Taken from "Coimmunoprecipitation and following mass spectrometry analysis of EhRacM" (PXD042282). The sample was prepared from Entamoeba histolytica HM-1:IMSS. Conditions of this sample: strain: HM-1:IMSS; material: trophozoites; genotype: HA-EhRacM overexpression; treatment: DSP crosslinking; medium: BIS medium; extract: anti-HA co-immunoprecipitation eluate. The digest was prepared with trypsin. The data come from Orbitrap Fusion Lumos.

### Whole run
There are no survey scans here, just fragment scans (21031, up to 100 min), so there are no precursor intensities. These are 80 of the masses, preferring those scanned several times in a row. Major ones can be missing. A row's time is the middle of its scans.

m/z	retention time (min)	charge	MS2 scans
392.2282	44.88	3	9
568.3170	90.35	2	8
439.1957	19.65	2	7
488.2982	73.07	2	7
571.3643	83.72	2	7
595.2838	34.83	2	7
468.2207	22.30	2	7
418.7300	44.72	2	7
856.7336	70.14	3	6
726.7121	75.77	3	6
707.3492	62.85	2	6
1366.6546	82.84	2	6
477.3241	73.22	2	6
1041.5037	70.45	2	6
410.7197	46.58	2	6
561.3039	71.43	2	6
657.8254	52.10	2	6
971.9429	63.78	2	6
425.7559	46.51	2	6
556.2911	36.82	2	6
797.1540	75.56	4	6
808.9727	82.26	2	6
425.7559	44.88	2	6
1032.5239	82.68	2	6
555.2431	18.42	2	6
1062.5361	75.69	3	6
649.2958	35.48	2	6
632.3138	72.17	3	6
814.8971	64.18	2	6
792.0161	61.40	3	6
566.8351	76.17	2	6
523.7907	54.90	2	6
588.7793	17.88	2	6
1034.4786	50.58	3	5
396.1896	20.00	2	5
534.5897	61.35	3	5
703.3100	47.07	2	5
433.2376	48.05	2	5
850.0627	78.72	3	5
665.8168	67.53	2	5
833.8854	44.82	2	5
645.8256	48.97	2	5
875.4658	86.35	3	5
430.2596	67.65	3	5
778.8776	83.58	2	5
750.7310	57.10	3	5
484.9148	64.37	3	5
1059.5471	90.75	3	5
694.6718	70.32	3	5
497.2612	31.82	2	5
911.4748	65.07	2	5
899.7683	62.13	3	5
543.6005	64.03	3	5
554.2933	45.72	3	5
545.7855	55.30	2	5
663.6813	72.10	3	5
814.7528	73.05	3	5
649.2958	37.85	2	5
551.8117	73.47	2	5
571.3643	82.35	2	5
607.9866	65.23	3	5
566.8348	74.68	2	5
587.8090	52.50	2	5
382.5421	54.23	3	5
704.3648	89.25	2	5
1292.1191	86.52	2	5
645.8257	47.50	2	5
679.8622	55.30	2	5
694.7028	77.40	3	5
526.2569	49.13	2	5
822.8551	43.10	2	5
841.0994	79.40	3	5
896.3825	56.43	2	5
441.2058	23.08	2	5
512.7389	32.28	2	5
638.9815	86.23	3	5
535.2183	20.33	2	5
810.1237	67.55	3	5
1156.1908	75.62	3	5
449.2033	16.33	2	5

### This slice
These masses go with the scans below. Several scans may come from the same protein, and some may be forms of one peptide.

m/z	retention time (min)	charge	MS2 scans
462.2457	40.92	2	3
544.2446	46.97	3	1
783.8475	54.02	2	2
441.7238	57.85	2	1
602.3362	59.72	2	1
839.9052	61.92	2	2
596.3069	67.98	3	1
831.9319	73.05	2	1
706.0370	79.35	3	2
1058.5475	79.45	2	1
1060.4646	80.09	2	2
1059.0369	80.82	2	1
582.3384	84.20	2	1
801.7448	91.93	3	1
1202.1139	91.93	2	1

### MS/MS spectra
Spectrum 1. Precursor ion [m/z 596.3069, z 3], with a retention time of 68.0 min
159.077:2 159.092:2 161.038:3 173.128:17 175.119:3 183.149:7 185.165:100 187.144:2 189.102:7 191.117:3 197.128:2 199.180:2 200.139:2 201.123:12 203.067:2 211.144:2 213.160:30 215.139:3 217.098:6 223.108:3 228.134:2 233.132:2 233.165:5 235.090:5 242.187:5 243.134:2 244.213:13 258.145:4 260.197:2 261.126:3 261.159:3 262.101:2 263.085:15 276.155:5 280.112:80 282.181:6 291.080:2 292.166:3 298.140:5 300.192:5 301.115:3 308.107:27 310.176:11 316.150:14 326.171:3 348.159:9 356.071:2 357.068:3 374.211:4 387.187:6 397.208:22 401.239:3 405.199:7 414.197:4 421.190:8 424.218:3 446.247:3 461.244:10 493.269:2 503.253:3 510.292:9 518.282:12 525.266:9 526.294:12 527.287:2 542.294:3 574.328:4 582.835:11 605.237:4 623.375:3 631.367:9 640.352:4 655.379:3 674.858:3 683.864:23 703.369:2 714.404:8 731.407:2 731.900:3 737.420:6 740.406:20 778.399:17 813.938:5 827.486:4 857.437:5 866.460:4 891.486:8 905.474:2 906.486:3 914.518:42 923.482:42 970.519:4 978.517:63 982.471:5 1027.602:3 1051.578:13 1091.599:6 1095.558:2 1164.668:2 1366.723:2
Annotated peaks:
280.112 → a2
292.166 → y2-H2O
298.140 → int. LSD-H2O
301.115 → int. GEN
308.107 → b2
310.176 → y2
316.150 → int. LSD
397.208 → y3
414.197 → int. GENI
421.190 → b3
493.269 → y4-NH3
510.292 → y4
526.294 → y9^2
582.835 → y10^2
605.237 → b5-H2O
623.375 → y5
640.352 → y11^2
674.858 → y12-H2O^2
683.864 → y12^2
731.407 → y13-H2O^2
731.900 → y13-NH3^2
737.420 → y6
740.406 → y13^2
813.938 → y14^2
866.460 → y7
905.474 → y8-H2O
923.482 → y8
1051.578 → y9
1164.668 → y10
1366.723 → y12
Rank 1: C(+57.02)FLSDLKGENIISYK (near certain)
Likely co-fragmented peptide: VISIM(+15.99)ILEEK (2+, m/z 595.84): b2 213.160, y2 276.155, b3 300.192, y3 405.199, y4 518.282, y5 631.367, y6 778.399, y7 891.486, y8 978.517, y9 1091.599

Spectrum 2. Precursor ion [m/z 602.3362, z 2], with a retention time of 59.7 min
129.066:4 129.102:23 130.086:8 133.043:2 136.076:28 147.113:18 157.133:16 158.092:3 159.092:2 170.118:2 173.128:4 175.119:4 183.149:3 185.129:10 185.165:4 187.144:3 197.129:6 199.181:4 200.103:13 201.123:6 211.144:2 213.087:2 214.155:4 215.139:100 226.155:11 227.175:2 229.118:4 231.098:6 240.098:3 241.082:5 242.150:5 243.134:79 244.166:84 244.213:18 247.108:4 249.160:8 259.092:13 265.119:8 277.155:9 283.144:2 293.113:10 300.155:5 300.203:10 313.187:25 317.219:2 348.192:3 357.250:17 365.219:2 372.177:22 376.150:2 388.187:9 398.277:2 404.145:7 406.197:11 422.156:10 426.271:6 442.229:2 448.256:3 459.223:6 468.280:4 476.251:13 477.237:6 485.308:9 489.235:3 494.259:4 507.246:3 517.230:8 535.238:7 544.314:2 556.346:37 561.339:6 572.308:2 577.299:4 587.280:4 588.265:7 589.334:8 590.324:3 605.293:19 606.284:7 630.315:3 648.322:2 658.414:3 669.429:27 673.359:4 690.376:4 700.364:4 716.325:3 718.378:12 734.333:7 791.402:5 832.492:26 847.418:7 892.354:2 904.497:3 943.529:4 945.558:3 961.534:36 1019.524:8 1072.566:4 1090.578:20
Annotated peaks:
129.102 → y1-H2O
130.086 → y1-NH3
136.076 → immonium Y
147.113 → y1
157.133 → int. LA-CO
183.149 → int. IP-CO
185.129 → int. LA
200.103 → int. AQ
211.144 → int. IP
214.155 → int. QI-CO
215.139 → a2
226.155 → y2-H2O
231.098 → int. EE-CO
241.082 → int. EE-H2O
242.150 → int. QI
243.134 → b2
244.166 → y2
249.160 → int. YL-CO
259.092 → int. EE
265.119 → int. EY-CO
277.155 → int. YL
293.113 → int. EY
313.187 → int. LAQ
348.192 → int. YLA
357.250 → y3
372.177 → b3
388.187 → int. EYL-H2O
404.145 → int. EEY-H2O
406.197 → int. EYL
422.156 → int. EEY
426.271 → int. LAQI
468.280 → y4-NH3
476.251 → int. YLAQ
477.237 → int. EYLA
485.308 → y4
507.246 → a4
517.230 → b4-H2O
535.238 → b4
556.346 → y5
630.315 → b5-H2O
648.322 → b5
669.429 → y6
832.492 → y7
847.418 → b7
943.529 → y8-H2O
961.534 → y8
1072.566 → y9-H2O
1090.578 → y9
Rank 1: IEEYLAQIPK (near certain)

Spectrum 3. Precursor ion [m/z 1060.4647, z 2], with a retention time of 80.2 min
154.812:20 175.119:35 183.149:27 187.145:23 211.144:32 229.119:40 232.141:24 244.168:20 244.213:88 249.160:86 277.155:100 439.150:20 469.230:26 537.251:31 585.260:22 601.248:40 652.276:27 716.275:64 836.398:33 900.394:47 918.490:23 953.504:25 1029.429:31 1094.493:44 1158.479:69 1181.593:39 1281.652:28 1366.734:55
Annotated peaks:
249.160 → a2
277.155 → b2
537.251 → y4-CH4SO
601.248 → y4
652.276 → y5-CH4SO
716.275 → y5
836.398 → y7-CH4SO
900.394 → y7
1029.429 → y8
1158.479 → y9
Rank 1: LYLDNDDIEEAIDC(+57.02)M(+15.99)FK (very likely)

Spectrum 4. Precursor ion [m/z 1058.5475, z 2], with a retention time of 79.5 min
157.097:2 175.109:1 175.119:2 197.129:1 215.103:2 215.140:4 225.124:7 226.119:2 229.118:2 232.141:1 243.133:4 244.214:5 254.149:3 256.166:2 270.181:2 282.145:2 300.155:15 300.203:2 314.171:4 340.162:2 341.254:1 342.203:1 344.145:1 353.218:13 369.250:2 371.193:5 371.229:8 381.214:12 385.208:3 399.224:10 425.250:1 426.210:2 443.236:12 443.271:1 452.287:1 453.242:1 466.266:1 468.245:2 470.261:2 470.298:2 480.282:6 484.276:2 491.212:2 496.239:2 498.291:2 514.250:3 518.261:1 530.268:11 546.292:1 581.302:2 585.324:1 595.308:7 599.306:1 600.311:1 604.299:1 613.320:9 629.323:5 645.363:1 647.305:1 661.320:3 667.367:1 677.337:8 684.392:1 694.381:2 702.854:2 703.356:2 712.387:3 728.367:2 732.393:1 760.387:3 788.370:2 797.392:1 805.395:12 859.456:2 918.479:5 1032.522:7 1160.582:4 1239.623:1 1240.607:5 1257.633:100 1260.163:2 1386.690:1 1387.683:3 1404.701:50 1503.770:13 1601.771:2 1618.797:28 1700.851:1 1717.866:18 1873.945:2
Annotated peaks:
157.097 → int. GV
175.119 → y1
215.103 → int. VD
215.140 → a2
225.124 → b2-H2O
226.119 → int. PQ
232.141 → y2
243.133 → b2
256.166 → int. GVV
270.181 → int. LGV
282.145 → b3-H2O
300.155 → b3
314.171 → int. VVD
340.162 → int. PQN
369.250 → int. LGVV
371.193 → int. GVVD
371.229 → a4
381.214 → b4-H2O
399.224 → b4
426.210 → y4-NH3
443.236 → y4
470.298 → a5
480.282 → b5-H2O
498.291 → b5
530.268 → y5
581.302 → int. PQNIQ
585.324 → a6
595.308 → b6-H2O
613.320 → b6
629.323 → y11^2
677.337 → y6
684.392 → a7
694.381 → b7-H2O
702.854 → y12^2
703.356 → y12^2 13C
712.387 → b7
788.370 → y7-NH3
805.395 → y7
859.456 → b8
918.479 → y8
1032.522 → y9
1160.582 → y10
1239.623 → y11-H2O
1240.607 → y11-NH3
1257.633 → y11
1386.690 → y12-H2O
1387.683 → y12-NH3
1404.701 → y12
1503.770 → y13
1601.771 → y14-NH3
1618.797 → y14
1700.851 → y15-NH3
1717.866 → y15
1873.945 → y17
Rank 1: ELGVVDVFPQNIQFSPNGR (near certain)

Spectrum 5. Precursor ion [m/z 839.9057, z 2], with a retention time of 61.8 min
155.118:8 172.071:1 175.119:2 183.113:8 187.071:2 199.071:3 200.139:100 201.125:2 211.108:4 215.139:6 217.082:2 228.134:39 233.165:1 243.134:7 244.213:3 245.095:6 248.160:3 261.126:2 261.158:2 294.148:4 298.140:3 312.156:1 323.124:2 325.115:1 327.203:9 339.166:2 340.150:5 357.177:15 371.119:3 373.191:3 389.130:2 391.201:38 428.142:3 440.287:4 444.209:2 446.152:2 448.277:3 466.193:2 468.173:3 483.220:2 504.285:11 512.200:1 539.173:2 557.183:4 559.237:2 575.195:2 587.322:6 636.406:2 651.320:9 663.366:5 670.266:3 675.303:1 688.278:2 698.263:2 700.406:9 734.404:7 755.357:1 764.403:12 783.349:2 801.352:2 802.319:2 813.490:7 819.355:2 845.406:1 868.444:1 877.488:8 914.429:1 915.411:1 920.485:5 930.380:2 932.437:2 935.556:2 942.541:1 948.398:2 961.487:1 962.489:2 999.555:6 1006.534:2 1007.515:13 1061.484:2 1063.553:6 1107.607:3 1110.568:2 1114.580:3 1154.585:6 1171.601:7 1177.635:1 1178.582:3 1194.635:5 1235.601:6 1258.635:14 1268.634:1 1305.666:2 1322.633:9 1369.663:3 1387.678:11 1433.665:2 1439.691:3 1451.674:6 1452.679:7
Annotated peaks:
187.071 → int. GE
199.071 → int. ES-H2O
200.139 → a2
211.108 → b2-NH3
215.139 → int. IE-CO
217.082 → int. ES
228.134 → b2
243.134 → int. IE
245.095 → int. PM(+15.99)
261.126 → int. LM(+15.99)
294.148 → y2
327.203 → y3-CH4SO
339.166 → b3-H2O
340.150 → b3-NH3
357.177 → b3
373.191 → y3-H2O
389.130 → int. ESGD
391.201 → y3
440.287 → y4-CH4SO
444.209 → b4
483.220 → b5-H2O
504.285 → y4
587.322 → y5-CH4SO
651.320 → y5
700.406 → y6-CH4SO
764.403 → y6
802.319 → b8
813.490 → y7-CH4SO
877.488 → y7
915.411 → b9
999.555 → y9-CH4SO
1006.534 → y8
1063.553 → y9
1114.580 → y10-CH4SO
1171.601 → y11-CH4SO
1178.582 → y10
1235.601 → y11
1258.635 → y12-CH4SO
1322.633 → y12
1387.678 → y13-CH4SO
1433.665 → y13-H2O
1451.674 → y13
1452.679 → y13 13C
Rank 1: NIESGDGEILM(+15.99)LPM(+15.99)K (near certain)

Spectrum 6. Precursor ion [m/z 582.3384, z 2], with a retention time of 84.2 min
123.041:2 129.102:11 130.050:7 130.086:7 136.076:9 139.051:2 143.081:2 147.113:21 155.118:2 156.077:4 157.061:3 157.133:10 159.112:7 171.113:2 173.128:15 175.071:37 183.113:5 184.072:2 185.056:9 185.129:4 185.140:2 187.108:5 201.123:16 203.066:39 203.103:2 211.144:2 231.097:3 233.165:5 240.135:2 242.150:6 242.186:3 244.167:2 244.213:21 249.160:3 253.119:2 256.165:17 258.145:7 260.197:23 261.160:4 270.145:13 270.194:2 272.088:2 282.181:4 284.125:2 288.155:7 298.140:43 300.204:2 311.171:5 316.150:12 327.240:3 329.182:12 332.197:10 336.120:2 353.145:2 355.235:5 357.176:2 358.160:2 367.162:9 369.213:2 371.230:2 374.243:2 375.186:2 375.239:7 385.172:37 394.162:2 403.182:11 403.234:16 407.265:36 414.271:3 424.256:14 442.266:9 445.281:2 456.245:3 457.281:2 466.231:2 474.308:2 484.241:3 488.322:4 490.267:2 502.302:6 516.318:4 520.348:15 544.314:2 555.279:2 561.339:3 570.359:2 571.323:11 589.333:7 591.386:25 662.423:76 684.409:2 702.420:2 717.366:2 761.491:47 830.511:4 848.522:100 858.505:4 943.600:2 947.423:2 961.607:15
Annotated peaks:
129.102 → y1-H2O
130.086 → y1-NH3
143.081 → int. AA
147.113 → y1
157.133 → int. AL-CO
159.112 → int. SV-CO
171.113 → int. VA
173.128 → int. SL-CO
175.071 → a2
183.113 → int. SL-H2O
185.056 → b2-H2O
185.129 → int. AL
187.108 → int. SV
201.123 → int. SL
203.066 → b2
233.165 → int. LF-CO
240.135 → int. SVA-H2O
242.150 → int. VAA
242.186 → y2-H2O
256.165 → int. AAL
258.145 → int. SVA
260.197 → y2
261.160 → int. LF
288.155 → a3
298.140 → b3-H2O
316.150 → b3
329.182 → int. SVAA
332.197 → int. ALF
355.235 → int. VAAL
371.230 → int. LSVA
374.243 → int. LFL
375.186 → a4
385.172 → b4-H2O
403.182 → b4
403.234 → int. AALF
407.265 → y3
445.281 → int. ALFL
484.241 → b5-H2O
520.348 → y4
555.279 → b6-H2O
591.386 → y5
662.423 → y6
761.491 → y7
830.511 → y8-H2O
848.522 → y8
943.600 → y9-H2O
961.607 → y9
Rank 1: DSLSVAALFLK (near certain)

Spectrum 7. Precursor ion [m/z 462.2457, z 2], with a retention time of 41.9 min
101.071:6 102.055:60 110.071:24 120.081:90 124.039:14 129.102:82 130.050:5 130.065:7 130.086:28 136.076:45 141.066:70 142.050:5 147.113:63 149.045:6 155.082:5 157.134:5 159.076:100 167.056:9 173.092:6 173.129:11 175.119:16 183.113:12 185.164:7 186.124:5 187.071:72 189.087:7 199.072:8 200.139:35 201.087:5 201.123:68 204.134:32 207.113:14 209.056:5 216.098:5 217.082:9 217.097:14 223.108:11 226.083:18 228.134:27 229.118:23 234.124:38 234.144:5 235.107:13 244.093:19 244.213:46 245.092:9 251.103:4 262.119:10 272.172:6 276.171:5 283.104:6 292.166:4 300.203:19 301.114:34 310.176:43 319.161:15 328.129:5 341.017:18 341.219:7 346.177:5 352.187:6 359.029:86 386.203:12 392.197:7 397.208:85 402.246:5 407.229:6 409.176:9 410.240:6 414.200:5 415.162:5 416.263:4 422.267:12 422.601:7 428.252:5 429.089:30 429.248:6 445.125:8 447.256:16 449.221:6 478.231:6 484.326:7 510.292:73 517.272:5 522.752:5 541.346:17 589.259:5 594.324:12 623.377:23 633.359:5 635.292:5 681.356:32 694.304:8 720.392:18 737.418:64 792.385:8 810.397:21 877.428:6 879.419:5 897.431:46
Compared with scan 1, the neutral mass is about 863.42 Da lighter. Shared peaks include scan 1's y2, y3, y4, y5 and y6.
Annotated peaks:
102.055 → immonium E
129.102 → y1-H2O
130.086 → y1-NH3
136.076 → immonium Y
147.113 → y1
159.076 → a2
187.071 → b2
283.104 → b3-H2O
292.166 → y2-H2O
301.114 → b3
310.176 → y2
341.219 → int. NII
386.203 → a4
397.208 → y3
414.200 → b4
428.252 → int. NIIS
510.292 → y4
623.377 → y5
720.392 → y6-NH3
737.418 → y6
Rank 1: GENIISYK (near certain)
Likely co-fragmented peptide: VENFSESFKDGK (3+, m/z 462.89): y2 204.134, b2 229.118, y3 319.161, y4 447.256, y5 594.324, y6 681.356, y7 810.397, y8 897.431

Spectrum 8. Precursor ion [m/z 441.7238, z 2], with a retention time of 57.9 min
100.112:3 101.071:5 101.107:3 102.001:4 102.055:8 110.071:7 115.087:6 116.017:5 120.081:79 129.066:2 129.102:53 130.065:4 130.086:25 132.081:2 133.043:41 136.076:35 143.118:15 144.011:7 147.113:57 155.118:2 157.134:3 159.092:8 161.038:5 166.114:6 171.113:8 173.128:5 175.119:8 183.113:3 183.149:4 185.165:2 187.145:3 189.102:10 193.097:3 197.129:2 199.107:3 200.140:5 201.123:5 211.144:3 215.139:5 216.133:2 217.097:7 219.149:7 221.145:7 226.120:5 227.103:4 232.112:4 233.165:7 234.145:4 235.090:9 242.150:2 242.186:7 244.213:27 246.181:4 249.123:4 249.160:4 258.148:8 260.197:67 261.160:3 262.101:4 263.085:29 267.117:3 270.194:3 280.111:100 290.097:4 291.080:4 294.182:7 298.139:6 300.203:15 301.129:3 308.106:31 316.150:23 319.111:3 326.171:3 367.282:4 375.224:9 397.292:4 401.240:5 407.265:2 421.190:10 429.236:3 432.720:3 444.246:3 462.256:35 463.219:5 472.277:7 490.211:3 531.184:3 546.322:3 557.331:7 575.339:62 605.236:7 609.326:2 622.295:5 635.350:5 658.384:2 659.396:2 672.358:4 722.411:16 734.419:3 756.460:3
Relative to scan 1, this peptide measures about 904.47 Da lighter. Shared peaks include scan 1's b2 and b3. Shifted by that mass: scan 1's y9 to 147.113 (y1 here), y10 to 260.197 (y2 here), y12 to 462.256 (y4 here).
Annotated peaks:
101.107 → immonium K
120.081 → immonium F
129.102 → y1-H2O
130.086 → y1-NH3
133.043 → a1
147.113 → y1
173.128 → int. LS-CO
183.113 → int. LS-H2O
201.123 → int. LS
233.165 → int. FL-CO
242.186 → y2-H2O
260.197 → y2
261.160 → int. FL
280.111 → a2
290.097 → b2-H2O
298.139 → int. LSD-H2O
308.106 → b2
316.150 → int. LSD
375.224 → y3
421.190 → b3
429.236 → int. LSDL
432.720 → precursor-H2O^2
444.246 → y4-H2O
462.256 → y4
463.219 → int. FLSD
490.211 → b4-H2O
557.331 → y5-H2O
575.339 → y5
605.236 → b5-H2O
722.411 → y6
Rank 1: C(+57.02)FLSDLK (near certain)

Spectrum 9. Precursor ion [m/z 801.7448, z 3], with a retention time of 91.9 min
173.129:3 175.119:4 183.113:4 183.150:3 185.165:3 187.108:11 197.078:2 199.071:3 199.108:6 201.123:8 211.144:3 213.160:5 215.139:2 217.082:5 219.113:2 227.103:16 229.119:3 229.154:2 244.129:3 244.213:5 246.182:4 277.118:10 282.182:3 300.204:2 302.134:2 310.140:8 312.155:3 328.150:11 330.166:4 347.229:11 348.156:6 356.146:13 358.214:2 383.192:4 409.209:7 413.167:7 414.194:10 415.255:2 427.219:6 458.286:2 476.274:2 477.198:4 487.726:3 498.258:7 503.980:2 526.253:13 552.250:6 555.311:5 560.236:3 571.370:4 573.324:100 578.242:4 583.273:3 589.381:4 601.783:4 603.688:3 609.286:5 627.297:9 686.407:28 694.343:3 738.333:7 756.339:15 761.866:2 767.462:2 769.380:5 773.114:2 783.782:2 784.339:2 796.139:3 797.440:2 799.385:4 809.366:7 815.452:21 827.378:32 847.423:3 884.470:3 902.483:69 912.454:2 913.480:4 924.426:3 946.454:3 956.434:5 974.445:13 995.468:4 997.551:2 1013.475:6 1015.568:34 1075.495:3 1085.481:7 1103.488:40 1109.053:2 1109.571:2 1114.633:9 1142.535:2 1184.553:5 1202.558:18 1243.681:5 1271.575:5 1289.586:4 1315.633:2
Annotated peaks:
173.129 → int. LS-CO
183.113 → int. LS-H2O
183.150 → int. IP-CO
185.165 → int. VL-CO
187.108 → b2
199.071 → int. SE-H2O
199.108 → int. PE-CO
201.123 → int. LS
211.144 → int. IP
213.160 → int. VL
215.139 → int. LT
217.082 → int. SE
219.113 → int. AF
227.103 → int. PE
229.119 → int. EV
229.154 → y2-NH3
246.182 → y2
277.118 → int. FE
302.134 → int. TEA
310.140 → int. PET-H2O
312.155 → int. LSE-H2O
328.150 → int. PET
330.166 → int. LSE
347.229 → y3
348.156 → int. EAF
356.146 → int. PEE
413.167 → int. PEEG
427.219 → int. SEIP
476.274 → y4
477.198 → int. EAFE
526.253 → int. PEEGL
555.311 → y5-H2O
573.324 → y5
627.297 → int. PEEGLT
686.407 → y6
694.343 → b7-H2O
797.440 → y7-H2O
815.452 → y7
884.470 → y8-H2O
902.483 → y8
924.426 → b9-H2O
995.468 → b10-H2O
997.551 → y9-H2O
1013.475 → b10
1015.568 → y9
1109.053 → y20^2
1114.633 → y10
1142.535 → b11-H2O
1243.681 → y11
1271.575 → b12-H2O
1289.586 → b12
Rank 1: SVPEEGLTEAFEVLSEIPETVK (near certain)

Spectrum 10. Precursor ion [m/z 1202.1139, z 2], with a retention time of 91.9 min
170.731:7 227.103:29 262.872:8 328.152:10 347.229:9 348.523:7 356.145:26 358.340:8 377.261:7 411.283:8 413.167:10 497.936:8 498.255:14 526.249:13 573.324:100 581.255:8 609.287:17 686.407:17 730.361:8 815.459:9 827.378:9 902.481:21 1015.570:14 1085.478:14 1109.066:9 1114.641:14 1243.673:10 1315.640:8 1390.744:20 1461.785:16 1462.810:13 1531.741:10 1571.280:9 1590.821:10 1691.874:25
Same neutral mass as scan 9, at another charge and at about the same time. Recurring here: scan 9's y5, y6, y7, y8, y9, y10, y11 and y20^2.
Annotated peaks:
227.103 → int. PE
328.152 → int. PET
347.229 → y3
356.145 → int. PEE
413.167 → int. PEEG
526.249 → int. PEEGL
573.324 → y5
581.255 → b6-H2O
686.407 → y6
815.459 → y7
902.481 → y8
1015.570 → y9
1109.066 → y20^2
1114.641 → y10
1243.673 → y11
1390.744 → y12
1461.785 → y13
1590.821 → y14
1691.874 → y15
Rank 1: SVPEEGLTEAFEVLSEIPETVK (near certain)

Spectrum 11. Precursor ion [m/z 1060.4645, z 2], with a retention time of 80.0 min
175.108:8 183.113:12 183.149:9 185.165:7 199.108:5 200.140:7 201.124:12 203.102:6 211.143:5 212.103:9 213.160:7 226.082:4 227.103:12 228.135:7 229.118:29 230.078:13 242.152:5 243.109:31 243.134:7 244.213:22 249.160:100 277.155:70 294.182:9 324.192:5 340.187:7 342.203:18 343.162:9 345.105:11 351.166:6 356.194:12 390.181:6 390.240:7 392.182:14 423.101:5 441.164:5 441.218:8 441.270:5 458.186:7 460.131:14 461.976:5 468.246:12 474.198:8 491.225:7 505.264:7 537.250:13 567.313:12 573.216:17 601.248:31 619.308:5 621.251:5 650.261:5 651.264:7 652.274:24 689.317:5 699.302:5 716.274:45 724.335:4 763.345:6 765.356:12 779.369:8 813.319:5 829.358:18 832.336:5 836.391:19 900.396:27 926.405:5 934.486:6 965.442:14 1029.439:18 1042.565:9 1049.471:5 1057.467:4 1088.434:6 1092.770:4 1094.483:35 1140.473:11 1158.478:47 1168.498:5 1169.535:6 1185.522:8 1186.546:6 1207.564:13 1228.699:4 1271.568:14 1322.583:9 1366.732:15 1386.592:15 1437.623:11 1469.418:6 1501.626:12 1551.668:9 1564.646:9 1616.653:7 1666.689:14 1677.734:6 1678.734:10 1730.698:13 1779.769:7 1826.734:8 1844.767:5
Same precursor as scan 3 and at about the same time. The peaks in common include scan 3's b2, y4, y5, y7, y8 and y9.
Annotated peaks:
249.160 → a2
277.155 → b2
294.182 → y2
343.162 → int. LDN
345.105 → int. DND
390.240 → b3
392.182 → int. YLD
423.101 → int. DC(+57.02)M(+15.99)
441.218 → y3
458.186 → int. LDND
460.131 → int. DNDD
505.264 → b4
537.250 → y4-CH4SO
601.248 → y4
619.308 → b5
652.274 → y5-CH4SO
716.274 → y5
765.356 → y6-CH4SO
829.358 → y6
832.336 → b7-NH3
900.396 → y7
965.442 → y8-CH4SO
1029.439 → y8
1094.483 → y9-CH4SO
1140.473 → y9-H2O
1158.478 → y9
1207.564 → y10-CH4SO
1271.568 → y10
1386.592 → y11
1437.623 → y12-CH4SO
1501.626 → y12
1551.668 → y13-CH4SO
1666.689 → y14-CH4SO
1730.698 → y14
1779.769 → y15-CH4SO
1826.734 → b15
Rank 1: LYLDNDDIEEAIDC(+57.02)M(+15.99)FK (near certain)

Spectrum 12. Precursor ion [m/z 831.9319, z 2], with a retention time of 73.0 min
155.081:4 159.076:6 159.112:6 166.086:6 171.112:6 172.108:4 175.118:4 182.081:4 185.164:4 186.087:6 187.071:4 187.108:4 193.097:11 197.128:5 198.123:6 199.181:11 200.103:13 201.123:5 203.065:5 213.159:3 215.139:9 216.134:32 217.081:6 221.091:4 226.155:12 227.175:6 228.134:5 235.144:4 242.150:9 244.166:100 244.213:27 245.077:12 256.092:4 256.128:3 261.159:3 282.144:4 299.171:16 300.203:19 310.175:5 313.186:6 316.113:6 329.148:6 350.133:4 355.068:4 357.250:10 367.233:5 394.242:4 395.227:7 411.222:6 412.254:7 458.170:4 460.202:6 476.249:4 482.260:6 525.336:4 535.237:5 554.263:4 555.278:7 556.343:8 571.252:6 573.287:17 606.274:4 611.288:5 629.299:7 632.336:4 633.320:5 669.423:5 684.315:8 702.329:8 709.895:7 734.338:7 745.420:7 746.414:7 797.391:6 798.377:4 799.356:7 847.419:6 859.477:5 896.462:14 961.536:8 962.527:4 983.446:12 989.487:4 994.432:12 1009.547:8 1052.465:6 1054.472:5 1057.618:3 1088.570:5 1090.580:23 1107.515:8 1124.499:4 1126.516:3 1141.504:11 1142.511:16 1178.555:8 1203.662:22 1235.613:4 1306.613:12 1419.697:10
Compared with scan 2, this peptide measures about 459.19 Da heavier. Shared peaks include scan 2's y2, y3, y5, y6, y8 and y9. Moved by the same mass: scan 2's b2 to 702.329 (b6 here), b4 to 994.432 (b8 here), b5 to 1107.515 (b9 here), b7 to 1306.613 (b11 here).
Annotated peaks:
217.081 → a2
226.155 → y2-H2O
244.166 → y2
245.077 → b2
313.186 → int. LAQ
357.250 → y3
460.202 → b4
476.249 → int. YLAQ
535.237 → int. IEEY
554.263 → b9^2
555.278 → b5-H2O
556.343 → y5
573.287 → b5
669.423 → y6
684.315 → b6-H2O
702.329 → b6
709.895 → y12^2
961.536 → y8
994.432 → b8
1090.580 → y9
1107.515 → b9
1178.555 → b10
1203.662 → y10
1306.613 → b11
1419.697 → b12
Rank 1: DESKIEEYLAQIPK (near certain)
Likely co-fragmented peptide: QAVIIGYFSDASVSAGQNSDATYK (3+, m/z 831.40): b2 200.103, b3 299.171, y2 310.175, y3 411.222, b4 412.254, y4 482.260, b5 525.336, b7 745.420, y9 983.446, y10 1054.472, y11 1141.504

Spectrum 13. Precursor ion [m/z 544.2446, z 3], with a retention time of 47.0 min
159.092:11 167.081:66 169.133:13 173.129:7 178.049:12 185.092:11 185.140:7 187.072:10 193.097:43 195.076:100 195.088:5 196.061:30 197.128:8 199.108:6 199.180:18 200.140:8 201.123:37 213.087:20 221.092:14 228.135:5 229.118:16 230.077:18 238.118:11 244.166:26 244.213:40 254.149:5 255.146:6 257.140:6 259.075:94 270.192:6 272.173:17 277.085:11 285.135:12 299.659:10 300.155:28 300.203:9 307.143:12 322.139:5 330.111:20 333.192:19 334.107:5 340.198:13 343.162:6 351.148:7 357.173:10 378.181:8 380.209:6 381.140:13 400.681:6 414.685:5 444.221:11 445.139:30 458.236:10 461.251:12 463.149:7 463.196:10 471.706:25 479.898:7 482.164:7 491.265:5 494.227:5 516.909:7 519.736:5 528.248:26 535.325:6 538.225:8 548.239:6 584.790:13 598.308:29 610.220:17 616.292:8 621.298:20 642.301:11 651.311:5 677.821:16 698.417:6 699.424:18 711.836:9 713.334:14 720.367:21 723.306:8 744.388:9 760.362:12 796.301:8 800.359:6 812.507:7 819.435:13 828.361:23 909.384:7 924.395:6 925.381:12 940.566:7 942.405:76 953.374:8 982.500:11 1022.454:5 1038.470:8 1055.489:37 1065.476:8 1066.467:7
Annotated peaks:
159.092 → immonium W
213.087 → b2-CH4SO
259.075 → b2-H2O
277.085 → b2
299.659 → y4^2
300.155 → int. ADI
330.111 → b3-H2O
333.192 → y2
334.107 → int. M(+15.99)AD
343.162 → int. IND
357.173 → y5^2
414.685 → y6^2
444.221 → y3-NH3
445.139 → b4-H2O
461.251 → y3
463.149 → b4
463.196 → y7-NH3^2
471.706 → y7^2
482.164 → int. NDDH
519.736 → y8-NH3^2
528.248 → y8^2
584.790 → y9^2
598.308 → y4
642.301 → y10^2
677.821 → y11^2
713.334 → y5
828.361 → y6
924.395 → y7-H2O
925.381 → y7-NH3
942.405 → y7
1038.470 → y8-NH3
1055.489 → y8
Rank 1: EM(+15.99)ADIINDDHQWK (near certain)
Likely co-fragmented peptide: LPSSEHYVVYGEPR (3+, m/z 544.94): y2 272.173, y4 458.236, y5 621.298, b6 651.311, y6 720.367, y7 819.435, y8 982.500

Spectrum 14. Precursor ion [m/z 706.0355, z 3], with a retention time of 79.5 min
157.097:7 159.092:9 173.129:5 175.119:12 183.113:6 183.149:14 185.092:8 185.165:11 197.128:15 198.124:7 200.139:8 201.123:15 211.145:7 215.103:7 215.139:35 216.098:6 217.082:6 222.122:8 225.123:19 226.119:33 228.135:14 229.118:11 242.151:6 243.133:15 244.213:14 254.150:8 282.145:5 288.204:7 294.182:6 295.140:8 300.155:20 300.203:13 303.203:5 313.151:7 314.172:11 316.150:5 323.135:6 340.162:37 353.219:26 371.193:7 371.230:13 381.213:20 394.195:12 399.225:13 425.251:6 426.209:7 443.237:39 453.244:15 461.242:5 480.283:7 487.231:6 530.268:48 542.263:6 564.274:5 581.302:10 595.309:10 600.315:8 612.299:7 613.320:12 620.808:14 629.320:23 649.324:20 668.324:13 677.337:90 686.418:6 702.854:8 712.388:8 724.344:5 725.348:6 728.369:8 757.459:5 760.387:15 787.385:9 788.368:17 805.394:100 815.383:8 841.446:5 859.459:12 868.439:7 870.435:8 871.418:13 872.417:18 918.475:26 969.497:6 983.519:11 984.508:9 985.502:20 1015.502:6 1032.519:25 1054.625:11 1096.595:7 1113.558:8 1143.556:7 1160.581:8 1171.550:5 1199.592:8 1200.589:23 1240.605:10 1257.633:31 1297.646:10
The same neutral mass as scan 4, at another charge and at about the same time. Recurring here: scan 4's y6, y7, y8, y9, y10, y11, y11^2 and y12^2.
Annotated peaks:
157.097 → int. GV
175.119 → y1
185.092 → int. SP
198.124 → int. PQ-CO
200.139 → int. NI-CO
215.103 → int. VD
215.139 → a2
222.122 → y4^2
225.123 → b2-H2O
226.119 → int. PQ
228.135 → int. NI
242.151 → int. IQ
243.133 → b2
282.145 → b3-H2O
300.155 → b3
314.172 → int. VVD
340.162 → int. PQN
371.193 → int. GVVD
371.230 → a4
381.213 → b4-H2O
394.195 → y7-H2O^2
399.225 → b4
426.209 → y4-NH3
443.237 → y4
453.244 → int. PQNI
461.242 → int. VDVF
480.283 → b5-H2O
487.231 → int. FPQN
530.268 → y5
581.302 → int. PQNIQ
595.309 → b6-H2O
613.320 → b6
620.808 → y11-NH3^2
629.320 → y11^2
677.337 → y6
702.854 → y12^2
712.388 → b7
728.369 → int. PQNIQF
787.385 → y7-H2O
788.368 → y7-NH3
805.394 → y7
841.446 → b8-H2O
859.459 → b8
918.475 → y8
985.502 → y18-NH3^2
1015.502 → y9-NH3
1032.519 → y9
1143.556 → y10-NH3
1160.581 → y10
1240.605 → y11-NH3
1257.633 → y11
Rank 1: ELGVVDVFPQNIQFSPNGR (near certain)
Likely co-fragmented peptide: VLDYHIELIM(+15.99)LDNLDGVK (3+, m/z 706.04): y3 303.203, y7 760.387, b7 870.435, b8 983.519

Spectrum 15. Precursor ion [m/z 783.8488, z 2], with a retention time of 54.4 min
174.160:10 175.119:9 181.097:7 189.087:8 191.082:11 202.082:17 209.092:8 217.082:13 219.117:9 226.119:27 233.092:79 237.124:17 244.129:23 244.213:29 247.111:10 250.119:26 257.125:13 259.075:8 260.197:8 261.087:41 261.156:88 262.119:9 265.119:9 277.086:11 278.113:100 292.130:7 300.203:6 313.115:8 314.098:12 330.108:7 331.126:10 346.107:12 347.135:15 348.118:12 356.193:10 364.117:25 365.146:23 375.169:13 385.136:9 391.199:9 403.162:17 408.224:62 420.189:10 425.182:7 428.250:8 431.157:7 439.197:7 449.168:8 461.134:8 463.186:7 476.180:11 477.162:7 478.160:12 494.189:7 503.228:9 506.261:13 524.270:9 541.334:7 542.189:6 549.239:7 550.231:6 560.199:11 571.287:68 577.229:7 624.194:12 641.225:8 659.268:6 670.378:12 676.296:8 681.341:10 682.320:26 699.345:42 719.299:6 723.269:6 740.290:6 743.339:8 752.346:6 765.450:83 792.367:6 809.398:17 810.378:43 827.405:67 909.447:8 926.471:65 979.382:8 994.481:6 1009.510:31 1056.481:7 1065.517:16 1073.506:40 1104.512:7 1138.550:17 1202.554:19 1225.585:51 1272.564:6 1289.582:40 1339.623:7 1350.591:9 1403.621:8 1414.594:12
Annotated peaks:
189.087 → int. SE-CO
202.082 → int. NS
217.082 → int. SE
219.117 → int. M(+15.99)V-CO
244.129 → y2-NH3
247.111 → int. M(+15.99)V
250.119 → a2
257.125 → int. QQ
259.075 → int. EM(+15.99)-H2O
261.087 → b2-NH3
261.156 → y2
262.119 → int. FN
277.086 → int. EM(+15.99)
278.113 → b2
292.130 → int. QY
313.115 → int. NSE-H2O
331.126 → int. NSE
346.107 → int. SEM(+15.99)-H2O
347.135 → b3-H2O
348.118 → b3-NH3
356.193 → int. VQQ
364.117 → int. SEM(+15.99)
365.146 → b3
375.169 → int. M(+15.99)VQ
391.199 → y3-NH3
408.224 → y3
420.189 → int. QQY
425.182 → int. YFN
439.197 → int. QYF
463.186 → int. SEM(+15.99)V
476.180 → b4-H2O
477.162 → b4-NH3
478.160 → int. NSEM(+15.99)
494.189 → b4
503.228 → int. M(+15.99)VQQ
571.287 → y4
577.229 → b5-CH4SO
624.194 → b5-NH3
641.225 → b5
676.296 → b6-CH4SO
682.320 → y5-NH3
699.345 → y5
723.269 → b6-NH3
740.290 → b6
810.378 → y6-NH3
827.405 → y6
909.447 → y7-NH3
926.471 → y7
979.382 → b8-NH3
1009.510 → y8-CH4SO
1056.481 → y8-NH3
1073.506 → y8
1138.550 → y9-CH4SO
1202.554 → y9
1225.585 → y10-CH4SO
1272.564 → y10-NH3
1289.582 → y10
1339.623 → y11-CH4SO
1403.621 → y11
Rank 1: YNSEM(+15.99)VQQYFNK (near certain)

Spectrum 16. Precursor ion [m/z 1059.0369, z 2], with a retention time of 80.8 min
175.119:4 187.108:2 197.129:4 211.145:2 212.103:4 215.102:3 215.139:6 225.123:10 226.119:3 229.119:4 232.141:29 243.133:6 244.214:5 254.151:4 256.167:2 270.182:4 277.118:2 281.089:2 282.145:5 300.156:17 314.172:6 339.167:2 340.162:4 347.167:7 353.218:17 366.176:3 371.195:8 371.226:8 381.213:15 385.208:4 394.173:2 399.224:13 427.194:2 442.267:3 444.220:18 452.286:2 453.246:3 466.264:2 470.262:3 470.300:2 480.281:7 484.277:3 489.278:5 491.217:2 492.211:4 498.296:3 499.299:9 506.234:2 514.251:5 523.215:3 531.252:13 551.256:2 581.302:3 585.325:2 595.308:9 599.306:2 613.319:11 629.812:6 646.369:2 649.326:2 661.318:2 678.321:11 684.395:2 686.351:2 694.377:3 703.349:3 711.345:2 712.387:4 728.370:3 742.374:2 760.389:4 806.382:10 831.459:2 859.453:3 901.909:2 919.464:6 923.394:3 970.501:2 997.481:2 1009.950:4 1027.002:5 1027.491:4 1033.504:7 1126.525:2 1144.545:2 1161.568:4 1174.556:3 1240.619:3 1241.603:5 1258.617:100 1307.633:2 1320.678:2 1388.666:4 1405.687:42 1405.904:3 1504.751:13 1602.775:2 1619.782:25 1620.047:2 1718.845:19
Relative to scan 14, this peptide measures about 0.97 Da heavier. Shared peaks include scan 14's b2, b3, b4, b6, b7, b8 and y1. Shifted by that mass: that scan's y4 to 444.220, y5 to 531.252, y6 to 678.321, y7 to 806.382, y8 to 919.464.
Annotated peaks:
175.119 → y1
187.108 → int. VD-CO
215.102 → int. VD
215.139 → a2
225.123 → b2-H2O
226.119 → int. PQ
232.141 → y2
243.133 → b2
256.167 → int. GVV
270.182 → int. LGV
282.145 → b3-H2O
300.156 → b3
314.172 → int. VVD
340.162 → int. PQN
347.167 → y3
371.195 → int. GVVD
371.226 → a4
381.213 → b4-H2O
399.224 → b4
427.194 → y4-NH3
444.220 → y4
453.246 → int. PQNI
470.300 → a5
480.281 → b5-H2O
498.296 → b5
531.252 → y5
581.302 → int. PQNIQ
585.325 → a6
595.308 → b6-H2O
613.319 → b6
629.812 → y11^2
678.321 → y6
684.395 → a7
694.377 → b7-H2O
703.349 → y12^2
712.387 → b7
728.370 → int. PQNIQF
806.382 → y7
831.459 → a8
859.453 → b8
919.464 → y8
1033.504 → y9
1144.545 → y10-NH3
1161.568 → y10
1240.619 → y11-H2O
1258.617 → y11
1388.666 → y12-NH3
1405.687 → y12
1504.751 → y13
1619.782 → y14
1718.845 → y15
Rank 1: ELGVVDVFPQNIQFSPN(+0.98)GR (near certain)

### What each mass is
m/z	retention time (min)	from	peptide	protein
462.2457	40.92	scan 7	GENIISYK	Coatomer subunit beta' (A0A8U0WQ02)
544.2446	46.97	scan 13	EM(+15.99)ADIINDDHQWK	Coatomer subunit beta' (A0A8U0WQ02)
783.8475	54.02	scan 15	YNSEM(+15.99)VQQYFNK	Coatomer subunit beta' (A0A8U0WQ02)
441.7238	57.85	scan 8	C(+57.02)FLSDLK	Coatomer subunit beta' (A0A8U0WQ02)
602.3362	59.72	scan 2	IEEYLAQIPK	Coatomer subunit beta' (A0A8U0WQ02)
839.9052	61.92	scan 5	NIESGDGEILM(+15.99)LPM(+15.99)K	Coatomer subunit beta' (A0A8U0WQ02)
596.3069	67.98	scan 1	C(+57.02)FLSDLKGENIISYK	Coatomer subunit beta' (A0A8U0WQ02)
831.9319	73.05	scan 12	DESKIEEYLAQIPK	Coatomer subunit beta' (A0A8U0WQ02)
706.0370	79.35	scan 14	ELGVVDVFPQNIQFSPNGR	Coatomer subunit beta' (A0A8U0WQ02)
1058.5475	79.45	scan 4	ELGVVDVFPQNIQFSPNGR	Coatomer subunit beta' (A0A8U0WQ02)
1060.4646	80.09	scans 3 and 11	LYLDNDDIEEAIDC(+57.02)M(+15.99)FK	Coatomer subunit beta' (A0A8U0WQ02)
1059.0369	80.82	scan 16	ELGVVDVFPQNIQFSPN(+0.98)GR	Coatomer subunit beta' (A0A8U0WQ02)
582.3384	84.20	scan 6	DSLSVAALFLK	Coatomer subunit beta' (A0A8U0WQ02)
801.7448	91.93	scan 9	SVPEEGLTEAFEVLSEIPETVK	Coatomer subunit beta' (A0A8U0WQ02)
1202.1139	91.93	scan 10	SVPEEGLTEAFEVLSEIPETVK	Coatomer subunit beta' (A0A8U0WQ02)

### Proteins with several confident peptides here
- Scans 1, 2, 3, 4, 5, 6, 7, 8, 9, 10, 11, 12, 13, 14, 15 and 16: 12 peptides of Coatomer subunit beta' (EHI_004590, A0A8U0WQ02). These scans cover residues 326-359, 483-494, 497-518, 566-580, 596-620, 653-665 and 670-686 of its 800 residues.